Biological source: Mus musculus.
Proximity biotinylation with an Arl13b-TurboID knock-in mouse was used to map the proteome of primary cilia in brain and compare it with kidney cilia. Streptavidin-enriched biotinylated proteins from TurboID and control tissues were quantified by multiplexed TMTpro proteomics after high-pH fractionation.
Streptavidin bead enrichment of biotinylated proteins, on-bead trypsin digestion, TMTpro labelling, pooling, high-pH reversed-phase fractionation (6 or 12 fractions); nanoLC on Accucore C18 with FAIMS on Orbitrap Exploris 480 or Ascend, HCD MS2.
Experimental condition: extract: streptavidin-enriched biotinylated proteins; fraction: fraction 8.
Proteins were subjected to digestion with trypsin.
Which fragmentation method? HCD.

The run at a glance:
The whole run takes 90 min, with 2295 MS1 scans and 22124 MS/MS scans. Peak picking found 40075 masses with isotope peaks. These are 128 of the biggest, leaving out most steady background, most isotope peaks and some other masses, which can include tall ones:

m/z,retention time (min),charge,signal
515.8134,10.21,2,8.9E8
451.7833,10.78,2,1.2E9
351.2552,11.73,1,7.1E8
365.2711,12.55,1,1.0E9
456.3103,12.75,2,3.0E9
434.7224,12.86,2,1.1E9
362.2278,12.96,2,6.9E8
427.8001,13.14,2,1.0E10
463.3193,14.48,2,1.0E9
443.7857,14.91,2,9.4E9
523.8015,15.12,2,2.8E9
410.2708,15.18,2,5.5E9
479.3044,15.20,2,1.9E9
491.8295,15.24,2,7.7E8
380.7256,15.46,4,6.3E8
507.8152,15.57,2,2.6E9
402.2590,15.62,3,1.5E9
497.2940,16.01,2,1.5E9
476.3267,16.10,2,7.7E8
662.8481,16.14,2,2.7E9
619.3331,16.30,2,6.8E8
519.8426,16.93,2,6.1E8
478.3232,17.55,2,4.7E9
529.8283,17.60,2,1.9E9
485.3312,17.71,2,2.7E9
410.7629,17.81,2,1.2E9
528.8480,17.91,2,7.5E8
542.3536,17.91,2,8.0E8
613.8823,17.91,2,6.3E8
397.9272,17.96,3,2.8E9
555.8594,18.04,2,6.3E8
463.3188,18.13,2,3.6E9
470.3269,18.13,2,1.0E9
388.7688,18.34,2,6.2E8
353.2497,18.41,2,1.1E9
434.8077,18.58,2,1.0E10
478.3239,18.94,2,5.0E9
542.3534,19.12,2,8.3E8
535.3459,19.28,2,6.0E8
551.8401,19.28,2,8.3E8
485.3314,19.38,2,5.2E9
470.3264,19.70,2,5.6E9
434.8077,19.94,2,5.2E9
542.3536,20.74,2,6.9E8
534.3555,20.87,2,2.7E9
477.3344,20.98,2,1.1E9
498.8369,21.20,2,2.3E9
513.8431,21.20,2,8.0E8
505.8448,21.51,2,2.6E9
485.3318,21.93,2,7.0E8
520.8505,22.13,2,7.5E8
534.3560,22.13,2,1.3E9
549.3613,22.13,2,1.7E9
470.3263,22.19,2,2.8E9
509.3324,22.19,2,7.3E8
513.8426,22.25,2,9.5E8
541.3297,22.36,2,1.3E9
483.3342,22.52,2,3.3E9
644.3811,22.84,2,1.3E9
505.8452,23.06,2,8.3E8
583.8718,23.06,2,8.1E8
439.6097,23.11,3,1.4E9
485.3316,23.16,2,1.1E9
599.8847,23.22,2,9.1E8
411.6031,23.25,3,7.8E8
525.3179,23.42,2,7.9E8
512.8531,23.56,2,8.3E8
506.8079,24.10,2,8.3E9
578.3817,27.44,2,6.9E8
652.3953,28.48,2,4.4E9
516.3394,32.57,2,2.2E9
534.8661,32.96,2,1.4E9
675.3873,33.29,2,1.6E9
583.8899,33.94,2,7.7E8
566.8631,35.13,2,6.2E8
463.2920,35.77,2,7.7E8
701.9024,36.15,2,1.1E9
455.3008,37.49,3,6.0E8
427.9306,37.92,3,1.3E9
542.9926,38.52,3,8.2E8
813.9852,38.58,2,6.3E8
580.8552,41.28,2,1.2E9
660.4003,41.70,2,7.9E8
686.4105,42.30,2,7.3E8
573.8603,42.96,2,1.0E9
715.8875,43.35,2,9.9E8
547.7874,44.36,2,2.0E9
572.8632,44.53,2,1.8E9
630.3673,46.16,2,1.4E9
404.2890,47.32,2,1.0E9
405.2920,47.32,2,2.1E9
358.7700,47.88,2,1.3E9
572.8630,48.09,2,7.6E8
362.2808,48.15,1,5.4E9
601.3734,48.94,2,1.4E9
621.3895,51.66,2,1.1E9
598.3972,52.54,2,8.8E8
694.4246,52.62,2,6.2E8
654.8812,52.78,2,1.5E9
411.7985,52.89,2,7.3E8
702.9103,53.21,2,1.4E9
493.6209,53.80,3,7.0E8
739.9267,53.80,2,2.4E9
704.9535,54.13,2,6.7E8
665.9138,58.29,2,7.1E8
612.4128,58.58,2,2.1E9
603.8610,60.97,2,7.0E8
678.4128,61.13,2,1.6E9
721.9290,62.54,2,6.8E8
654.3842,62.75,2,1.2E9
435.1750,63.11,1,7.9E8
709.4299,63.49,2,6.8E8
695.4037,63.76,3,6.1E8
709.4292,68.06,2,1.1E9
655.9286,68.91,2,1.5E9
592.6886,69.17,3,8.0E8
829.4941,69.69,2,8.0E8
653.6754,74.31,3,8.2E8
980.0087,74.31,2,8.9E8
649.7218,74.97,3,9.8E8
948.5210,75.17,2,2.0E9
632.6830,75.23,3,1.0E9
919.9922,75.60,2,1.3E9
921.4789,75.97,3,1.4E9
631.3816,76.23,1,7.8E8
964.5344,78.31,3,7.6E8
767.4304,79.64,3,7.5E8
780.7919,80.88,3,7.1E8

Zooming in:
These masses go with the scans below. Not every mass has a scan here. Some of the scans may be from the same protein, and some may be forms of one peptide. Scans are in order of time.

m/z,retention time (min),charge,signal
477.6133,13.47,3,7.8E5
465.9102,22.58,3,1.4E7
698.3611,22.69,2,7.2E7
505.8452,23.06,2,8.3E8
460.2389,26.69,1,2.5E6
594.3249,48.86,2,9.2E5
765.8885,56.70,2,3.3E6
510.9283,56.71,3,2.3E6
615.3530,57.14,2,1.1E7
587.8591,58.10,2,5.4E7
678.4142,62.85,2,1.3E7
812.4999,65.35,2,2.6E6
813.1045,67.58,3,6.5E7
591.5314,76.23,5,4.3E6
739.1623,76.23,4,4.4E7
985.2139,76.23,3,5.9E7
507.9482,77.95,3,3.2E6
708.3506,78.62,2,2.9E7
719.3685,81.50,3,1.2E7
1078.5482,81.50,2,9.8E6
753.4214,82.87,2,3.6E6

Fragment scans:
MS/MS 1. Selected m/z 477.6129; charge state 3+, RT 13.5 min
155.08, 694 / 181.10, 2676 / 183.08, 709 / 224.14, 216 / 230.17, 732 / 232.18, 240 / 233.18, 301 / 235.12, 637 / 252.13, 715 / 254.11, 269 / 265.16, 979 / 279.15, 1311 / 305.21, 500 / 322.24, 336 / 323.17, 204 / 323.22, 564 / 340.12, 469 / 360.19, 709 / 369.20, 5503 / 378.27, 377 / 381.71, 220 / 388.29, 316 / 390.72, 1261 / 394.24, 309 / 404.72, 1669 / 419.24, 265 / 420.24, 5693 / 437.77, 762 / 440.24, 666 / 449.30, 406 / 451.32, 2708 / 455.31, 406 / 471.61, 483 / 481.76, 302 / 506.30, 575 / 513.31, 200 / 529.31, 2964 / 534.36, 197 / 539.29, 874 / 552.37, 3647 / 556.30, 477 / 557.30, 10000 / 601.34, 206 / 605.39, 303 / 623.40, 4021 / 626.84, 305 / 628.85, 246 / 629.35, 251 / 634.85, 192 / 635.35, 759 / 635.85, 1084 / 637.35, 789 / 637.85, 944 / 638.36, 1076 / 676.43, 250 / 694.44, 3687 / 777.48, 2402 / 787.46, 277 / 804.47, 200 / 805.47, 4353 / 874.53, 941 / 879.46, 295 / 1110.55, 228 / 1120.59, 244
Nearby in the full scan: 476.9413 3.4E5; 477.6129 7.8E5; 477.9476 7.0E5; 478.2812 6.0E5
Call: [TMTpro]-DHPT[Dehydrated]AATK[TMTpro] [90%]
Matched peaks: b(2) at 557.30; b(1) at 420.24; b(4)++ at 369.20; y(3) at 623.40; y(4) at 694.44; y(2) at 552.37; a(2) at 529.31; y(1) at 451.32; int. PT[Dehydrated] at 181.10; y(5) at 777.48; b(5)++ at 404.72; b(2)++ at 279.15; y(6) at 874.53; b(2)-H2O at 539.29; y(6)++ at 437.77; int. PT[Dehydrated]A at 252.13; b(4)-H2O++ at 360.19; int. T[Dehydrated]A at 155.08; b(6)++ at 440.24; int. HP at 235.12; y(7)++ at 506.30; cleaved tag at 305.21; p-H2O+++ at 471.61; y(3)-H2O at 605.39; b(7)-H2O++ at 481.76; b(6) at 879.46; y(4)-H2O at 676.43; int. PT[Dehydrated]AA at 323.17; y(2)-H2O at 534.36

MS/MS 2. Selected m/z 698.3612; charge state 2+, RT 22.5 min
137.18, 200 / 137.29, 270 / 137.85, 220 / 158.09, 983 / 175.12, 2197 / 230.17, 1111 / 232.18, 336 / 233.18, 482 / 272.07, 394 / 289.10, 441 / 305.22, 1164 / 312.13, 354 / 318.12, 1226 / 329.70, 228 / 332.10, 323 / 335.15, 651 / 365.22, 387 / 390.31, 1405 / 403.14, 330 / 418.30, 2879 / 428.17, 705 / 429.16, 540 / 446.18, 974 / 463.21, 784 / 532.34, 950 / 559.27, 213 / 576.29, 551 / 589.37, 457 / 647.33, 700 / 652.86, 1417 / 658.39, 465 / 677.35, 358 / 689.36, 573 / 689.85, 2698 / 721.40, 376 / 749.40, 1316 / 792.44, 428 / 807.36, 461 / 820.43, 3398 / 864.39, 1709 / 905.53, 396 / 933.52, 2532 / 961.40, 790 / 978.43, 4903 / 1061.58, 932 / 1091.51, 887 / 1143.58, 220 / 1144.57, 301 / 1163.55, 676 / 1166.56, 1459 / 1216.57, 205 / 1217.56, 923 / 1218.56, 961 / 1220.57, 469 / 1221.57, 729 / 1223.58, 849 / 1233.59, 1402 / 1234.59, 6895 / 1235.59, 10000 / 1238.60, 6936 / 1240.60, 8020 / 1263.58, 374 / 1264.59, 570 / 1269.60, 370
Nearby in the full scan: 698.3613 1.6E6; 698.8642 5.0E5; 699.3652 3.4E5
Call: [TMTpro]-INGC[Carbamidomethyl]AIQC[Carbamidomethyl]R [99%]
Matched peaks: y(8) at 978.43; b(5) at 820.43; b(1) at 418.30; p-NH3++ at 689.85; b(6) at 933.52; y(1) at 175.12; y(7) at 864.39; a(1) at 390.31; b(4) at 749.40; y(2)-NH3 at 318.12; cleaved tag at 305.22; y(1)-NH3 at 158.09; y(3)-NH3 at 446.18; b(2) at 532.34; b(7) at 1061.58; y(8)-NH3 at 961.40; y(3) at 463.21; y(5) at 647.33; y(2) at 335.15; p-H2O++ at 689.36; y(4) at 576.29; y(6) at 807.36; b(3) at 589.37; int. GC[Carbamidomethyl]A at 289.10; a(5) at 792.44; a(6) at 905.53; a(4) at 721.40; int. NGC[Carbamidomethyl]A at 403.14; int. NGC[Carbamidomethyl] at 332.10; y(4)-NH3 at 559.27

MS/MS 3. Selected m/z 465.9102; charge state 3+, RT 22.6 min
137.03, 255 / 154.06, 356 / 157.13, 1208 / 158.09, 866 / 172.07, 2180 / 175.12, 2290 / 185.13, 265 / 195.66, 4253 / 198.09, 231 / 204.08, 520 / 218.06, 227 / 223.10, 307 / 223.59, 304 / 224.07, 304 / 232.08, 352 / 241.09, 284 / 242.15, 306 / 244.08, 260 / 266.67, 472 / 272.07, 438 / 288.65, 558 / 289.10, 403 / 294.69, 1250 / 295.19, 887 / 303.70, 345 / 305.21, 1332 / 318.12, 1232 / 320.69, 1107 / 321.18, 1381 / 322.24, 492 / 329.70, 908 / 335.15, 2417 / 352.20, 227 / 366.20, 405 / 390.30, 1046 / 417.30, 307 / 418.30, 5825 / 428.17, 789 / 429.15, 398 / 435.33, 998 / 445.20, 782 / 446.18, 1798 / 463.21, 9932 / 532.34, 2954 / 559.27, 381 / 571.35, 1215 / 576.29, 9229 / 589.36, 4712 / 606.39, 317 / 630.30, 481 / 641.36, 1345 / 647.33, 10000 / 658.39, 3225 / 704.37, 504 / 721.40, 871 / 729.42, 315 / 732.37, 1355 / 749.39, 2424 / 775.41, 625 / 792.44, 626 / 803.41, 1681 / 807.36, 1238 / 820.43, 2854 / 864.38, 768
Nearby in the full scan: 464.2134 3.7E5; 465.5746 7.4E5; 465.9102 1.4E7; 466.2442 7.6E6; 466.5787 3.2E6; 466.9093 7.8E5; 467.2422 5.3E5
The same neutral mass as scan 2, in a different charge state and at about the same time. The peaks in common include that scan's b(5), y(1), y(2), y(3), y(4), y(5), y(6) and y(7).
Call: [TMTpro]-INGC[Carbamidomethyl]AIQC[Carbamidomethyl]R [99%]
Matched peaks: y(5) at 647.33; y(3) at 463.21; y(4) at 576.29; b(1) at 418.30; b(3) at 589.36; b(2) at 532.34; b(5) at 820.43; b(4) at 749.39; y(2) at 335.15; y(1) at 175.12; int. NG at 172.07; y(3)-NH3 at 446.18; b(5)-NH3 at 803.41; b(4)-NH3 at 732.37; cleaved tag at 305.21; y(6) at 807.36; y(2)-NH3 at 318.12; b(3)-H2O at 571.35; int. AI-CO at 157.13; a(1) at 390.30; a(4) at 721.40; y(1)-NH3 at 158.09; y(3)-H2O at 445.20; y(7) at 864.38; a(5) at 792.44; y(4)++ at 288.65; int. C[Carbamidomethyl]A-CO at 204.08; y(5)-NH3 at 630.30; int. QC[Carbamidomethyl] at 289.10; y(4)-NH3 at 559.27; int. C[Carbamidomethyl]A at 232.08; int. IQ at 242.15; y(3)-NH3++ at 223.59; int. AI at 185.13; int. GC[Carbamidomethyl] at 218.06

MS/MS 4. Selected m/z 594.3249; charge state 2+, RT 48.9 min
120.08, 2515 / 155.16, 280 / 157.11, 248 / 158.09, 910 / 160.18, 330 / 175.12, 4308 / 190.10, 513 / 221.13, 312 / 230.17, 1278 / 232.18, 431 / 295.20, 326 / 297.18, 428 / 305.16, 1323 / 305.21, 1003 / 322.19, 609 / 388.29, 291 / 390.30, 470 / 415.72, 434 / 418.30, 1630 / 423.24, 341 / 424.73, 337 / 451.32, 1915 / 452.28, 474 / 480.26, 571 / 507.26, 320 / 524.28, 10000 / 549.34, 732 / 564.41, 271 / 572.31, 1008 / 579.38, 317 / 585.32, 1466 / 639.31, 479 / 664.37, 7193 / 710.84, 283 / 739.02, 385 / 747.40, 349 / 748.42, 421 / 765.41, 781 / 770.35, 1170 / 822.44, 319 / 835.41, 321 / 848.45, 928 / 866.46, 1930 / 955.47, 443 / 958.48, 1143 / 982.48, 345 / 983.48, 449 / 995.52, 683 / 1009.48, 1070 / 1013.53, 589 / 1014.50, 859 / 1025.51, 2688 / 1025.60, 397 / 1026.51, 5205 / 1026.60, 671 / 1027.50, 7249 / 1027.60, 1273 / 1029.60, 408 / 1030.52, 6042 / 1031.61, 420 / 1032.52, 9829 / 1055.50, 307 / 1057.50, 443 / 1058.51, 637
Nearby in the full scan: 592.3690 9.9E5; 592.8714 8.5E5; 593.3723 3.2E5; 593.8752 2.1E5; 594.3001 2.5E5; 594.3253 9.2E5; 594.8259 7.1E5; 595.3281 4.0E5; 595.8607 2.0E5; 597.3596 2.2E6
Call: [TMTpro]-LMDTTFR [99%]
Matched peaks: y(4) at 524.28; b(3) at 664.37; y(1) at 175.12; F immonium at 120.08; b(5) at 866.46; b(1) at 418.30; p-H2O++ at 585.32; y(2)-NH3 at 305.16; y(6) at 770.35; cleaved tag at 305.21; b(5)-H2O at 848.45; y(1)-NH3 at 158.09; b(4) at 765.41; b(2) at 549.34; b(6)-H2O at 995.52; y(2) at 322.19; b(6) at 1013.53; y(5) at 639.31; a(1) at 390.30; b(4)-H2O at 747.40; y(3) at 423.24; y(4)-NH3 at 507.26; y(1)-H2O at 157.11

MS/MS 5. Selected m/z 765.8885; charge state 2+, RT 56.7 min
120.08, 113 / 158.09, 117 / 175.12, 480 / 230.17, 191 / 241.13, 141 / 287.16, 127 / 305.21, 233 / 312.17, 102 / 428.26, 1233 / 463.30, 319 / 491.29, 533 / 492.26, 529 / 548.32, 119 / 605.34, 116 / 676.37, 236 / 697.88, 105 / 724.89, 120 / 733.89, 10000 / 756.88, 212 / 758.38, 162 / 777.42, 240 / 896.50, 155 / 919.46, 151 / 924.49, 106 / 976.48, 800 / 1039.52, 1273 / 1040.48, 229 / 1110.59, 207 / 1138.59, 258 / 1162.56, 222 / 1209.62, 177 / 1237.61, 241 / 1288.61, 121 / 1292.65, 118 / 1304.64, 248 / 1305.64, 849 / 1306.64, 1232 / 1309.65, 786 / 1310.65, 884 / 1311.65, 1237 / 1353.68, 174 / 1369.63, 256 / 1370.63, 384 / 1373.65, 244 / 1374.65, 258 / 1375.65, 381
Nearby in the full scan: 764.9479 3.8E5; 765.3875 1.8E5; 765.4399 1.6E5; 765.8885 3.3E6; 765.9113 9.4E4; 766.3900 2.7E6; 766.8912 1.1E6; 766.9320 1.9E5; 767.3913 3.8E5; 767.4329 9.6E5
Call: [TMTpro]-WGGATFDVAM[Oxidation]R [99%]
Matched peaks: p-CH4SO++ at 733.89; b(7) at 1039.52; y(4)-CH4SO at 428.26; y(10)-CH4SO at 976.48; b(1) at 491.29; y(4) at 492.26; y(1) at 175.12; a(1) at 463.30; b(8) at 1138.59; b(5) at 777.42; b(4) at 676.37; cleaved tag at 305.21; y(10) at 1040.48; p-H2O++ at 756.88; a(8) at 1110.59; b(9) at 1209.62; a(6) at 896.50; y(9)-CH4SO at 919.46; b(2) at 548.32; b(10)-CH4SO at 1292.65; y(1)-NH3 at 158.09; b(3) at 605.34; F immonium at 120.08; b(6) at 924.49

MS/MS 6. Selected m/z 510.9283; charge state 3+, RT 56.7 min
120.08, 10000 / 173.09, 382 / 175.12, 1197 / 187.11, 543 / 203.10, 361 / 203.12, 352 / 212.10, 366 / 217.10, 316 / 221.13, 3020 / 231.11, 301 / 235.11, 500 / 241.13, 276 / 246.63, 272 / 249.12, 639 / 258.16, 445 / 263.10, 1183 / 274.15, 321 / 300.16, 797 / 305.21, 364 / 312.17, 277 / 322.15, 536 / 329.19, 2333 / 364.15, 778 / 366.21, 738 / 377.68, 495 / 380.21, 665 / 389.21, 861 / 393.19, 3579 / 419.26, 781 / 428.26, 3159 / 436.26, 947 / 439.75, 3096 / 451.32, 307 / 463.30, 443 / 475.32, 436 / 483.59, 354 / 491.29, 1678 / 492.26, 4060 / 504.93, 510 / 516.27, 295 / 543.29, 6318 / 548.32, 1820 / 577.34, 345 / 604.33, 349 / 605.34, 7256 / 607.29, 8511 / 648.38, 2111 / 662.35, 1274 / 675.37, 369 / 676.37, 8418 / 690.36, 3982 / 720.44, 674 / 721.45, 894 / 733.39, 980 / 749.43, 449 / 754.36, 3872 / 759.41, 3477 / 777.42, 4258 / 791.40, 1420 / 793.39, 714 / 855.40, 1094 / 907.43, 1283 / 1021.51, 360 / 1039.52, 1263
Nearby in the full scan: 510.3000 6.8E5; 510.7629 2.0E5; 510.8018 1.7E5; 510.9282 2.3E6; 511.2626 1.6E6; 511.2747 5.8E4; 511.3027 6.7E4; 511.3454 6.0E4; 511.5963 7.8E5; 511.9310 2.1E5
Same neutral mass as scan 5, in a different charge state and at about the same time. Recurring here: scan 5's b(1), b(2), b(3), b(4), b(5), b(7), y(1) and y(4).
Call: [TMTpro]-WGGATFDVAM[Oxidation]R [99%]
Matched peaks: F immonium at 120.08; y(5) at 607.29; b(4) at 676.37; b(3) at 605.34; y(5)-CH4SO at 543.29; b(5) at 777.42; y(4) at 492.26; y(6)-CH4SO at 690.36; y(6) at 754.36; y(3) at 393.19; b(5)-H2O at 759.41; y(4)-CH4SO at 428.26; int. TF-CO at 221.13; y(3)-CH4SO at 329.19; a(4) at 648.38; b(2) at 548.32; b(1) at 491.29; y(7)-CH4SO at 791.40; b(7) at 1039.52; y(1) at 175.12; int. FD at 263.10; y(7) at 855.40; int. TFD at 364.15; int. TF at 249.12; y(2) at 322.15; p-H2O+++ at 504.93; int. FD-CO at 235.11; y(6)++ at 377.68; a(5) at 749.43; y(2)-CH4SO at 258.16; a(1) at 463.30; int. AT at 173.09; cleaved tag at 305.21; b(7)-H2O at 1021.51; a(3) at 577.34; int. TF-H2O at 231.11; y(4)++ at 246.63

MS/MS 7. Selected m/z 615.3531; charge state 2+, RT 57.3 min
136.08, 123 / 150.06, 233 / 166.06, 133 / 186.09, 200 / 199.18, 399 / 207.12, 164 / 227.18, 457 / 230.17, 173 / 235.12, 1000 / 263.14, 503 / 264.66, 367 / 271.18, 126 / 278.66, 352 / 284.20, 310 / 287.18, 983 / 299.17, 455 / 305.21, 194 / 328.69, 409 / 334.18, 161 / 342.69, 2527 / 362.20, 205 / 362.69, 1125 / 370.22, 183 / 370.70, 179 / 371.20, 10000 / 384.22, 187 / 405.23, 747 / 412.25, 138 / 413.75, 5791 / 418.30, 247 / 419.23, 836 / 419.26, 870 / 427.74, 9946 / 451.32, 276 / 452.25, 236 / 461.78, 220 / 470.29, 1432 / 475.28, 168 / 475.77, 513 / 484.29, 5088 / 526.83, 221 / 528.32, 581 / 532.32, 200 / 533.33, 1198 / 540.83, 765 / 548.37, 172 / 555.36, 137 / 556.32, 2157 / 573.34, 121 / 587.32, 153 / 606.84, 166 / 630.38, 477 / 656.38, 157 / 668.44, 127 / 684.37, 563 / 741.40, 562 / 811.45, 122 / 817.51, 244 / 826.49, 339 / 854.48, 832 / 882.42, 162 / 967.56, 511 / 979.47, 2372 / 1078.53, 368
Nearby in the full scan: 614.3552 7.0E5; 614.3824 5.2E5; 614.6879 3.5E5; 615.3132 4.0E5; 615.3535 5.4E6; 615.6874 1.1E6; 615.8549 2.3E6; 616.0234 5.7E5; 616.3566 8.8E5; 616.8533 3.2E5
Call: [TMTpro]-NHQGLLLM [99%]
Matched peaks: b(4)++ at 371.20; b(5)++ at 427.74; b(6)++ at 484.29; b(2) at 556.32; b(4)-NH3++ at 362.69; b(1) at 419.26; b(5)-NH3++ at 419.23; b(5) at 854.48; b(7)++ at 540.83; a(2) at 528.32; b(3) at 684.37; b(4) at 741.40; b(6)-NH3++ at 475.77; b(6) at 967.56; y(2) at 263.14; int. LL at 227.18; int. QGL at 299.17; int. LL-CO at 199.18; a(5) at 826.49; int. GLL at 284.20; y(1) at 150.06; b(4)-H2O++ at 362.20; b(7)-NH3++ at 532.32; int. QG at 186.09; cleaved tag at 305.21; b(6)-H2O++ at 475.28; p-NH3++ at 606.84; a(3) at 656.38; int. QGLL at 412.25; y(7) at 811.45

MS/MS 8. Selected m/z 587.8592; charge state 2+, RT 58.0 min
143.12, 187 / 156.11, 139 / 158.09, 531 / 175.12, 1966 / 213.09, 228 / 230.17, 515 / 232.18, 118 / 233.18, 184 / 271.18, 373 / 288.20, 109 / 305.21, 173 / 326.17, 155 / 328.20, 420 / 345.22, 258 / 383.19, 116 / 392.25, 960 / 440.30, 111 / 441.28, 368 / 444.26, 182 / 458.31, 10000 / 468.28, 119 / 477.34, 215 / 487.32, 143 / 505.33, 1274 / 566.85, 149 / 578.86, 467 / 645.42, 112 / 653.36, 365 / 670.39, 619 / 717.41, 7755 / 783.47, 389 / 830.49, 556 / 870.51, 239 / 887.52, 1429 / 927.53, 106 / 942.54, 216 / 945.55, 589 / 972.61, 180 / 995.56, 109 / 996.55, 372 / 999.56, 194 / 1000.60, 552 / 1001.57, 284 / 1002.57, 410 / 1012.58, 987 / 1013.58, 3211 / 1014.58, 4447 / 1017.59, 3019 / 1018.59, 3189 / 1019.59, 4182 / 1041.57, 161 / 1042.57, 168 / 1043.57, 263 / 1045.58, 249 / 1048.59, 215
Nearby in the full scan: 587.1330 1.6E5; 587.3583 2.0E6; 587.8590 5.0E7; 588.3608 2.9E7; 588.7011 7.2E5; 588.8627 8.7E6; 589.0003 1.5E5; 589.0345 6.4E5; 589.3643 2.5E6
Call: [TMTpro]-SLPDLGLR [99%]
Matched peaks: y(4) at 458.31; b(4) at 717.41; y(1) at 175.12; b(6) at 887.52; b(2) at 505.33; b(1) at 392.25; y(6) at 670.39; b(5) at 830.49; b(7) at 1000.60; y(1)-NH3 at 158.09; p-H2O++ at 578.86; y(3)-NH3 at 328.20; y(7) at 783.47; y(2)-NH3 at 271.18; y(4)-NH3 at 441.28; y(6)-NH3 at 653.36; y(3) at 345.22; int. PD at 213.09; a(2) at 477.34; a(7) at 972.61; cleaved tag at 305.21; int. LPD at 326.17; b(2)-H2O at 487.32; int. PDLG at 383.19; y(4)-H2O at 440.30; y(2) at 288.20

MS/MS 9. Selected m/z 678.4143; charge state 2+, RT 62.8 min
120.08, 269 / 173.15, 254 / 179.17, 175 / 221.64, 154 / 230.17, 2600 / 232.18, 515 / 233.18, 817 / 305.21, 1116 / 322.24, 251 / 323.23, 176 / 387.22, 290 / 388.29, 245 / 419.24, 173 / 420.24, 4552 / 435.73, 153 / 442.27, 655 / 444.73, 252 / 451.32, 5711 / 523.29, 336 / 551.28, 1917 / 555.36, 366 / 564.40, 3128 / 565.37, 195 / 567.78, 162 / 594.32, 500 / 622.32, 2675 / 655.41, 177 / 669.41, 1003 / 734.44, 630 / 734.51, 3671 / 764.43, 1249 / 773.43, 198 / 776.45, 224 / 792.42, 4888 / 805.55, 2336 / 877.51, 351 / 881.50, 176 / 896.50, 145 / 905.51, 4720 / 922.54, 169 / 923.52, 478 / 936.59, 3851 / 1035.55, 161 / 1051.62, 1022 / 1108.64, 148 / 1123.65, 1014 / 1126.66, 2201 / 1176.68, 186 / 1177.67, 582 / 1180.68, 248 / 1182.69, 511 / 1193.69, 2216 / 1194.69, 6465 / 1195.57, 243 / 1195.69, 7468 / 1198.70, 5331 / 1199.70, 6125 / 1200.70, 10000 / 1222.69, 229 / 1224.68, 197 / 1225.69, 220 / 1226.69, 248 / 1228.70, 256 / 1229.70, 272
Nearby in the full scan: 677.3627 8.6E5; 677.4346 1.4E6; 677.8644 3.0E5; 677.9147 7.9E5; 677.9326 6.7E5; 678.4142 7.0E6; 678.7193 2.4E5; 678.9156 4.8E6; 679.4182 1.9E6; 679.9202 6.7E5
Call: [TMTpro]-DMAGLLK[TMTpro] [95%]
Matched peaks: y(1) at 451.32; b(5) at 792.42; b(6) at 905.51; b(1) at 420.24; y(6) at 936.59; y(4) at 734.51; y(2) at 564.40; b(3) at 622.32; y(5) at 805.55; b(2) at 551.28; a(5) at 764.43; cleaved tag at 305.21; p-H2O++ at 669.41; a(3) at 594.32; a(6) at 877.51; a(2) at 523.29

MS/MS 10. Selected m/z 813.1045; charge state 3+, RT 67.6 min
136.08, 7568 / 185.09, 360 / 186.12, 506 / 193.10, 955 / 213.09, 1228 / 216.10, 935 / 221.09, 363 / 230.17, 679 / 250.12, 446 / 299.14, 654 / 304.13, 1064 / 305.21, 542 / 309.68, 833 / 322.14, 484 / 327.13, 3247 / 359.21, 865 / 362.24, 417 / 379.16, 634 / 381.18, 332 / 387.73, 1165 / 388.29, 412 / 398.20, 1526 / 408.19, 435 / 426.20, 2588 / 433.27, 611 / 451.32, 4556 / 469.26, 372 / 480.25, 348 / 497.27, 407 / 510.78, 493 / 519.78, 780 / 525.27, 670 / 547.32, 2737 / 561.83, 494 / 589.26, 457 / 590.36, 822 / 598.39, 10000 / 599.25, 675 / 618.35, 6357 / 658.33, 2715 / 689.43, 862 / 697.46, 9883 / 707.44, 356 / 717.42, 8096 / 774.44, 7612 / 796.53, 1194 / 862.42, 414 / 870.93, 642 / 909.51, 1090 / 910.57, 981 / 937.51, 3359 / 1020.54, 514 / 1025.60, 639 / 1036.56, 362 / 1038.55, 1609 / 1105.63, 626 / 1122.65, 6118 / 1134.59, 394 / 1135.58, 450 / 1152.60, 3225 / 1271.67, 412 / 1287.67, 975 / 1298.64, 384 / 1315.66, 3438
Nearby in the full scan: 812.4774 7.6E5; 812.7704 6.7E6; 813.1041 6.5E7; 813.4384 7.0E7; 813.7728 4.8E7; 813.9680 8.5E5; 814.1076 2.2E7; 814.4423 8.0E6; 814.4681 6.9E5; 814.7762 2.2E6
Call: [TMTpro]-GANAVGYTNYPDNVVFK[TMTpro] [99%]
Matched peaks: y(2) at 598.39; y(3) at 697.46; b(5) at 717.42; b(6) at 774.44; Y immonium at 136.08; b(4) at 618.35; y(7) at 1122.65; y(1) at 451.32; b(10) at 1315.66; b(7) at 937.51; int. PDN at 327.13; b(9) at 1152.60; b(3) at 547.32; int. PDNV at 426.20; b(8) at 1038.55; int. PD at 213.09; y(4) at 796.53; a(7) at 909.51; int. GYT-H2O at 304.13; y(5) at 910.57; a(10) at 1287.67; int. GY-CO at 193.10; int. TN at 216.10; a(5) at 689.43; a(4) at 590.36; int. PDNVV at 525.27; y(6) at 1025.60; int. YTN at 379.16; y(7)-NH3 at 1105.63; b(2) at 433.27; cleaved tag at 305.21; b(8)-H2O at 1020.54; y(7)++ at 561.83; int. GYT at 322.14; b(9)-H2O iso1 at 1135.58; b(1) at 362.24; b(9)-H2O at 1134.59; b(10)-NH3 at 1298.64; int. GY at 221.09; int. PD-CO at 185.09

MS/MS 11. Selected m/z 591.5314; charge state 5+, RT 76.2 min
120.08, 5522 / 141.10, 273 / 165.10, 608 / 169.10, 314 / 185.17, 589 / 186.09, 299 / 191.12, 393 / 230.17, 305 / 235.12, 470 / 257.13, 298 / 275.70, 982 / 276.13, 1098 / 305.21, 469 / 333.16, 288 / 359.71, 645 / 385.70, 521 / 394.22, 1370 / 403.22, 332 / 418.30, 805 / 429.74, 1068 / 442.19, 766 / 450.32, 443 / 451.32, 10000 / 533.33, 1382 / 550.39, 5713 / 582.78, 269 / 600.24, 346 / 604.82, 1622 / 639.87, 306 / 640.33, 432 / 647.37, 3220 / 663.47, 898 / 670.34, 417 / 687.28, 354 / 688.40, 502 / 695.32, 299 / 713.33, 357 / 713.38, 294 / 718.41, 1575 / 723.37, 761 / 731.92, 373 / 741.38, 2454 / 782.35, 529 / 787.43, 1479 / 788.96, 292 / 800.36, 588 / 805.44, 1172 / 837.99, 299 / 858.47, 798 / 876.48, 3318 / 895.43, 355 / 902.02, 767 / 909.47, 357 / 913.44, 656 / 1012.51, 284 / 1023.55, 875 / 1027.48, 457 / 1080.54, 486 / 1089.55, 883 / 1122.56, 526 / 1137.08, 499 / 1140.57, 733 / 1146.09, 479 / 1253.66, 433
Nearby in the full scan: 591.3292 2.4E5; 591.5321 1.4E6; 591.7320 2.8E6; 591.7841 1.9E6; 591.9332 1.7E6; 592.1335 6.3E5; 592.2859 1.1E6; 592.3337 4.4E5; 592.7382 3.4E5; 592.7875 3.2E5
Call: [TMTpro]-LDNASAFQGAVISPHYDSLLVK[TMTpro] [99%]
Matched peaks: y(1) at 451.32; y(2) at 550.39; F immonium at 120.08; b(6) at 876.48; b(3) at 647.37; b(4) at 718.41; b(5)-H2O at 787.43; b(2) at 533.33; b(5) at 805.44; int. FQ at 276.13; y(2)++ at 275.70; y(3) at 663.47; b(18)++ at 1089.55; b(7) at 1023.55; b(1) at 418.30; b(6)-H2O at 858.47; y(14)++ at 902.02; y(9)++ at 688.40; b(19)-H2O++ at 1137.08; b(18)-H2O++ at 1080.54; b(19)++ at 1146.09; int. PH at 235.12; cleaved tag at 305.21; y(10)++ at 731.92; int. PHYDSL at 713.33; int. PHYDS at 600.24; y(8)++ at 639.87; y(12)++ at 837.99; int. NA at 186.09; int. QGA at 257.13; int. FQG at 333.16

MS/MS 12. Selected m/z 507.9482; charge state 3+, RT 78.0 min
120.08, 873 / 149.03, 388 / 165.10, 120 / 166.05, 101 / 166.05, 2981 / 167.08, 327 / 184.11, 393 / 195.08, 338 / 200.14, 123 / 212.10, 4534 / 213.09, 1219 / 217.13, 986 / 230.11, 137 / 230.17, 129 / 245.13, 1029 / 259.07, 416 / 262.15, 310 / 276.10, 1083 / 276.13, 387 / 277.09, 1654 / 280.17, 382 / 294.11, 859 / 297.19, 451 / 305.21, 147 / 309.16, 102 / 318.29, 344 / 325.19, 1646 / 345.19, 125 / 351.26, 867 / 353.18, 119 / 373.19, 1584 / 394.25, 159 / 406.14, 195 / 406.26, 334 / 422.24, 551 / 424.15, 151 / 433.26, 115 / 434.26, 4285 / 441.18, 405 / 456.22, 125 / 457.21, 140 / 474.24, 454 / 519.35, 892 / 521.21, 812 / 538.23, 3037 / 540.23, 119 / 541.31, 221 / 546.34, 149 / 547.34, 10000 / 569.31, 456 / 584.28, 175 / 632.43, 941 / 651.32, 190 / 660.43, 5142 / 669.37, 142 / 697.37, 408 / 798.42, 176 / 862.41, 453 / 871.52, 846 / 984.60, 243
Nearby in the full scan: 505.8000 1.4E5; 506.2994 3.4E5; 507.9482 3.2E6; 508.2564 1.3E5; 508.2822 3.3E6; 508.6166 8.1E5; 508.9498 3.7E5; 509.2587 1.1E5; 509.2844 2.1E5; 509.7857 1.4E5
Call: [TMTpro]-ELIPNIPFQM[Oxidation] [99%]
Matched peaks: b(2) at 547.34; b(3) at 660.43; int. PN at 212.10; b(1) at 434.26; y(4) at 538.23; y(1) at 166.05; y(2)-NH3 at 277.09; int. IPN at 325.19; int. PFQ at 373.19; y(2)-H2O at 276.10; int. PF at 245.13; int. PF-CO at 217.13; a(3) at 632.43; a(2) at 519.35; F immonium at 120.08; y(2) at 294.11; b(5) at 871.52; y(4)-NH3 at 521.21; int. PNIP at 422.24; int. PNIPF at 569.31; y(4)-CH4SO at 474.24; y(7) at 862.41; int. PNIPFQ at 697.37; y(3) at 441.18; int. PN-CO at 184.11; int. FQ at 276.13; a(1) at 406.26; b(6) at 984.60; y(5) at 651.32; y(7)-CH4SO at 798.42; y(3)-NH3 at 424.15; cleaved tag at 305.21; y(2)-CH4SO at 230.11

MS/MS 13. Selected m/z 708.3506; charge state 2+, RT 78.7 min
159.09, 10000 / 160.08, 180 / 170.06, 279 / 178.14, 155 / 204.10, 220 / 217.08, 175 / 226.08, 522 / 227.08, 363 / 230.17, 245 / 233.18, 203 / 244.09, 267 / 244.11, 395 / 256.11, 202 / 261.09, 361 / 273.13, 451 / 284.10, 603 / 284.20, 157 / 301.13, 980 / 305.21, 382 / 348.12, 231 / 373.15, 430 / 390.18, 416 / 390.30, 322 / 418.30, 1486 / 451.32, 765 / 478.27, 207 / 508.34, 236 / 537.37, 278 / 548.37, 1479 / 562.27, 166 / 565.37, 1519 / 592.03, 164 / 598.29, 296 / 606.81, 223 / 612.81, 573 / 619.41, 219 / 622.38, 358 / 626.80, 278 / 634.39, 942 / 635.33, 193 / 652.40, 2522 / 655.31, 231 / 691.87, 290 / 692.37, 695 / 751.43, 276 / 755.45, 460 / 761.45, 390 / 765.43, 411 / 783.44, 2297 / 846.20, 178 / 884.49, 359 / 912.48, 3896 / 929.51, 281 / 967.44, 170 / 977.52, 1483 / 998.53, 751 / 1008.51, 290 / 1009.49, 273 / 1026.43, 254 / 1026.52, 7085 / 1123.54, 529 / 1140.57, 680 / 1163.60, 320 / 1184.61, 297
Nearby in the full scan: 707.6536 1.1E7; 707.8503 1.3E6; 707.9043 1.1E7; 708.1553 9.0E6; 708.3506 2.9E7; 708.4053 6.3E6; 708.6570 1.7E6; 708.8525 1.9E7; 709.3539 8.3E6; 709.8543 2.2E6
Call: [TMTpro]-LFSMENWGGA [99%]
Matched peaks: W immonium at 159.09; b(6) at 1026.52; b(5) at 912.48; b(3) at 652.40; b(4) at 783.44; b(2) at 565.37; b(1) at 418.30; int. NW at 301.13; b(3)-H2O at 634.39; a(6) at 998.53; int. EN-H2O at 226.08; a(4) at 755.45; int. NW-CO at 273.13; y(4) at 390.18; b(4)-H2O at 765.43; int. WG at 244.11; cleaved tag at 305.21; int. ME at 261.09; a(5) at 884.49; a(1) at 390.30; b(6)-H2O at 1008.51; a(2) at 537.37; b(6)-NH3 at 1009.49; int. EN at 244.09; int. SME at 348.12; y(3) at 204.10

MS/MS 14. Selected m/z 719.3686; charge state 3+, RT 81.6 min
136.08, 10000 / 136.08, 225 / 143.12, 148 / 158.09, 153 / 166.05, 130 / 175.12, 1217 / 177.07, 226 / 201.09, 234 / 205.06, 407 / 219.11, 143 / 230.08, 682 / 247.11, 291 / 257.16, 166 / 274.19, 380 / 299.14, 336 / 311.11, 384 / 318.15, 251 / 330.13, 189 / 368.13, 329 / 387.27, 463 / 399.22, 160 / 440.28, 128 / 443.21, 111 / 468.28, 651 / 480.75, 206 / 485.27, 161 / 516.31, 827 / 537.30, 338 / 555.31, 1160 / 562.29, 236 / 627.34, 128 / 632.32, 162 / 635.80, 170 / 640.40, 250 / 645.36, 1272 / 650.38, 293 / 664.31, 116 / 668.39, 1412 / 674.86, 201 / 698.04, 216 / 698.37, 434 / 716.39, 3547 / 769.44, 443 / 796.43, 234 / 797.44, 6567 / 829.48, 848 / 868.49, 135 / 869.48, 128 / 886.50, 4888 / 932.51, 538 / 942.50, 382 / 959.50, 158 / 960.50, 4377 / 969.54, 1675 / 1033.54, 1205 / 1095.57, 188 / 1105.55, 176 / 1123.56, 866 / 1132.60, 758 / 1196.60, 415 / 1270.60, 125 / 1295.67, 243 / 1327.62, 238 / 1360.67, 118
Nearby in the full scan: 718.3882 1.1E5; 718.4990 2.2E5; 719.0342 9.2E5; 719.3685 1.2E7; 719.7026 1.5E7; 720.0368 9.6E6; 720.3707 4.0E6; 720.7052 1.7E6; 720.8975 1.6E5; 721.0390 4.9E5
Call: [TMTpro]-YSLEYYM[Oxidation]GLAEELVR [99%]
Matched peaks: Y immonium at 136.08; b(4) at 797.44; y(8) at 886.50; b(5) at 960.50; y(6) at 716.39; y(9)-CH4SO at 969.54; b(3) at 668.39; y(5) at 645.36; y(1) at 175.12; y(9) at 1033.54; b(2) at 555.31; b(6) at 1123.56; y(7) at 829.48; y(4) at 516.31; y(10)-CH4SO at 1132.60; b(1) at 468.28; a(5) at 932.51; y(3) at 387.27; a(4) at 769.44; p-CH4SO+++ iso1 at 698.37; y(10) at 1196.60; int. M[Oxidation]G at 205.06; int. YM[Oxidation] at 311.11; b(5)-H2O at 942.50; y(2) at 274.19; b(2)-H2O at 537.30; int. YM[Oxidation]G at 368.13; b(3)-H2O at 650.38; int. M[Oxidation]GL at 318.15; a(3) at 640.40; y(11)-CH4SO at 1295.67; b(8) at 1327.62; int. AE at 201.09; int. M[Oxidation]G-CO at 177.07; p-CH4SO+++ at 698.04; int. AEE at 330.13; a(6) at 1095.57; b(6)-H2O at 1105.55; y(2)-NH3 at 257.16; y(1)-NH3 at 158.09; y(8)-H2O at 868.49; y(5)-H2O at 627.34; y(8)-NH3 at 869.48; a(1) at 440.28; b(7) at 1270.60; int. LAEE at 443.21

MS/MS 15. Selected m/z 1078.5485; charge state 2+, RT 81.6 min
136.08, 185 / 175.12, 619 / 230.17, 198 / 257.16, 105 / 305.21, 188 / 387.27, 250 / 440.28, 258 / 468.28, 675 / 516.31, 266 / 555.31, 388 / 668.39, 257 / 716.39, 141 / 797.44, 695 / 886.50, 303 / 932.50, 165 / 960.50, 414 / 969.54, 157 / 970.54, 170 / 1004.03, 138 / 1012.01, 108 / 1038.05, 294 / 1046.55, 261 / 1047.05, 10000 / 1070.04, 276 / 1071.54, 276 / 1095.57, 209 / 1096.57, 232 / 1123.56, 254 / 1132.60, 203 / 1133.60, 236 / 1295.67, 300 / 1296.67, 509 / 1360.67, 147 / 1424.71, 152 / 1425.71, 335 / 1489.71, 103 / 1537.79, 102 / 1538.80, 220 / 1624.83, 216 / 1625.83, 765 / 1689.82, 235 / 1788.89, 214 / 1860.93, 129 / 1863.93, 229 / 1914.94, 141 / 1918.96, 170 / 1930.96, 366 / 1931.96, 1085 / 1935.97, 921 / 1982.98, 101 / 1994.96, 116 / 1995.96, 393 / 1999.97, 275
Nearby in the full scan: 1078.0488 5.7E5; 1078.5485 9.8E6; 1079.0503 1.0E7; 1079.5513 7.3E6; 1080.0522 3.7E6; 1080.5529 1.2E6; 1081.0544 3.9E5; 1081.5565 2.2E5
Same neutral mass as scan 14, at another charge and at about the same time. The peaks in common include scan 14's b(4), b(5), b(6), y(1), y(3), y(4), y(6) and y(8).
Call: [TMTpro]-YSLEYYM[Oxidation]GLAEELVR [99%]
Matched peaks: b(4) at 797.44; b(1) at 468.28; y(1) at 175.12; b(5) at 960.50; b(2) at 555.31; y(8) at 886.50; y(11)-CH4SO at 1295.67; p-NH3++ at 1070.04; y(4) at 516.31; p-CH4SO++ at 1046.55; a(1) at 440.28; b(3) at 668.39; b(6) at 1123.56; y(3) at 387.27; y(10)-CH4SO iso1 at 1133.60; a(6) iso1 at 1096.57; y(14)-CH4SO at 1624.83; a(6) at 1095.57; y(10)-CH4SO at 1132.60; cleaved tag at 305.21; Y immonium at 136.08; y(9)-CH4SO iso1 at 970.54; a(5) at 932.50; y(9)-CH4SO at 969.54; y(12)-CH4SO at 1424.71; y(6) at 716.39; y(2)-NH3 at 257.16; y(13)-CH4SO at 1537.79

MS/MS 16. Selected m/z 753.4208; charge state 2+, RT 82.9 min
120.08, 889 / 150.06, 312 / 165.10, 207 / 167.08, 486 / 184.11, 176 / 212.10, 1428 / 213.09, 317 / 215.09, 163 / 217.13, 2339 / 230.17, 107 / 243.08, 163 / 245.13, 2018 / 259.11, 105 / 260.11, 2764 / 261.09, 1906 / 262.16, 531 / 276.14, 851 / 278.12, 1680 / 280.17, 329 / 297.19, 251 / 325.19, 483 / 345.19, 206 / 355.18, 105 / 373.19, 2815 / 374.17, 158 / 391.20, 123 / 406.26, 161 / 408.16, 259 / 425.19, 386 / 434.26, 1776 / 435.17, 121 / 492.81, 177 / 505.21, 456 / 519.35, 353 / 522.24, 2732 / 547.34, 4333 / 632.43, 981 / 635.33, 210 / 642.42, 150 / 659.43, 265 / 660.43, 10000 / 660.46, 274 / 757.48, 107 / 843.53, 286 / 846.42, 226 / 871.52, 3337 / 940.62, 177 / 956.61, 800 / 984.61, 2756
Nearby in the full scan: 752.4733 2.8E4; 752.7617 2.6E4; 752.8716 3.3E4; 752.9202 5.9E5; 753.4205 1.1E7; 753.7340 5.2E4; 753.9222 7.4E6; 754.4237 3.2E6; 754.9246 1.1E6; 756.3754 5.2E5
Against scan 12, this peptide measures about 16.00 Da lighter. The peaks in common include scan 12's b(1), b(2), b(3), b(5) and b(6). Moved by the same mass: scan 12's y(1) to 150.06, y(2) to 278.12, y(3) to 425.19, y(4) to 522.24, y(5) to 635.33.
Call: [TMTpro]-ELIPNIPFQM [99%]
Matched peaks: b(3) at 660.43; b(2) at 547.34; b(5) at 871.52; int. PFQ at 373.19; y(2)-H2O at 260.11; b(6) at 984.61; y(4) at 522.24; int. PF-CO at 217.13; int. PF at 245.13; y(2)-NH3 at 261.09; b(1) at 434.26; y(2) at 278.12; int. PN at 212.10; a(3) at 632.43; F immonium at 120.08; int. FQ at 276.14; a(6) at 956.61; int. IPN at 325.19; y(4)-NH3 at 505.21; y(3) at 425.19; a(2) at 519.35; y(1) at 150.06; a(5) at 843.53; y(3)-NH3 at 408.16; y(7) at 846.42; y(5) at 635.33; int. PN-CO at 184.11; a(1) at 406.26; b(3)-H2O at 642.42; b(4) at 757.48

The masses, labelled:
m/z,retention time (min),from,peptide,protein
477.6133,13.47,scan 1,[TMTpro]-DHPT[Dehydrated]AATK[TMTpro],Pc
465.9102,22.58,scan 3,[TMTpro]-INGC[Carbamidomethyl]AIQC[Carbamidomethyl]R,Pc
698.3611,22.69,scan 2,[TMTpro]-INGC[Carbamidomethyl]AIQC[Carbamidomethyl]R,Pc
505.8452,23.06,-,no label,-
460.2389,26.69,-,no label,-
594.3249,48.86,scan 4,[TMTpro]-LMDTTFR,Pc
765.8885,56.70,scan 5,[TMTpro]-WGGATFDVAM[Oxidation]R,Pc
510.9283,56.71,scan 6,[TMTpro]-WGGATFDVAM[Oxidation]R,Pc
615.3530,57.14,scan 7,[TMTpro]-NHQGLLLM,Pc
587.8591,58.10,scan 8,[TMTpro]-SLPDLGLR,Pc
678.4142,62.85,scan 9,[TMTpro]-DMAGLLK[TMTpro],Pc
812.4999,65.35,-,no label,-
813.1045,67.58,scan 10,[TMTpro]-GANAVGYTNYPDNVVFK[TMTpro],Pc
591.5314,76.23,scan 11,[TMTpro]-LDNASAFQGAVISPHYDSLLVK[TMTpro],Pc
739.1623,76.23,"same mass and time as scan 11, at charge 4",[TMTpro]-LDNASAFQGAVISPHYDSLLVK[TMTpro],Pc
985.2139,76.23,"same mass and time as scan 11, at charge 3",[TMTpro]-LDNASAFQGAVISPHYDSLLVK[TMTpro],Pc
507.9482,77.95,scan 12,[TMTpro]-ELIPNIPFQM[Oxidation],Pc
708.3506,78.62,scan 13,[TMTpro]-LFSMENWGGA,Pc
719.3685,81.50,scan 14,[TMTpro]-YSLEYYM[Oxidation]GLAEELVR,Pc
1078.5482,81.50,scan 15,[TMTpro]-YSLEYYM[Oxidation]GLAEELVR,Pc
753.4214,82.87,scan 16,[TMTpro]-ELIPNIPFQM,Pc

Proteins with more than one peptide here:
- Scans 1, 2, 3, 4, 5, 6, 7, 8, 9, 10, 11, 12, 13, 14, 15 and 16: 12 peptides of Pyruvate carboxylase, mitochondrial (Pc, Q05920). These scans cover residues 356-363, 369-377, 407-428, 435-442, 559-571, 601-617, 632-641, 645-661, 718-732 and 742-748 of its 1178 residues.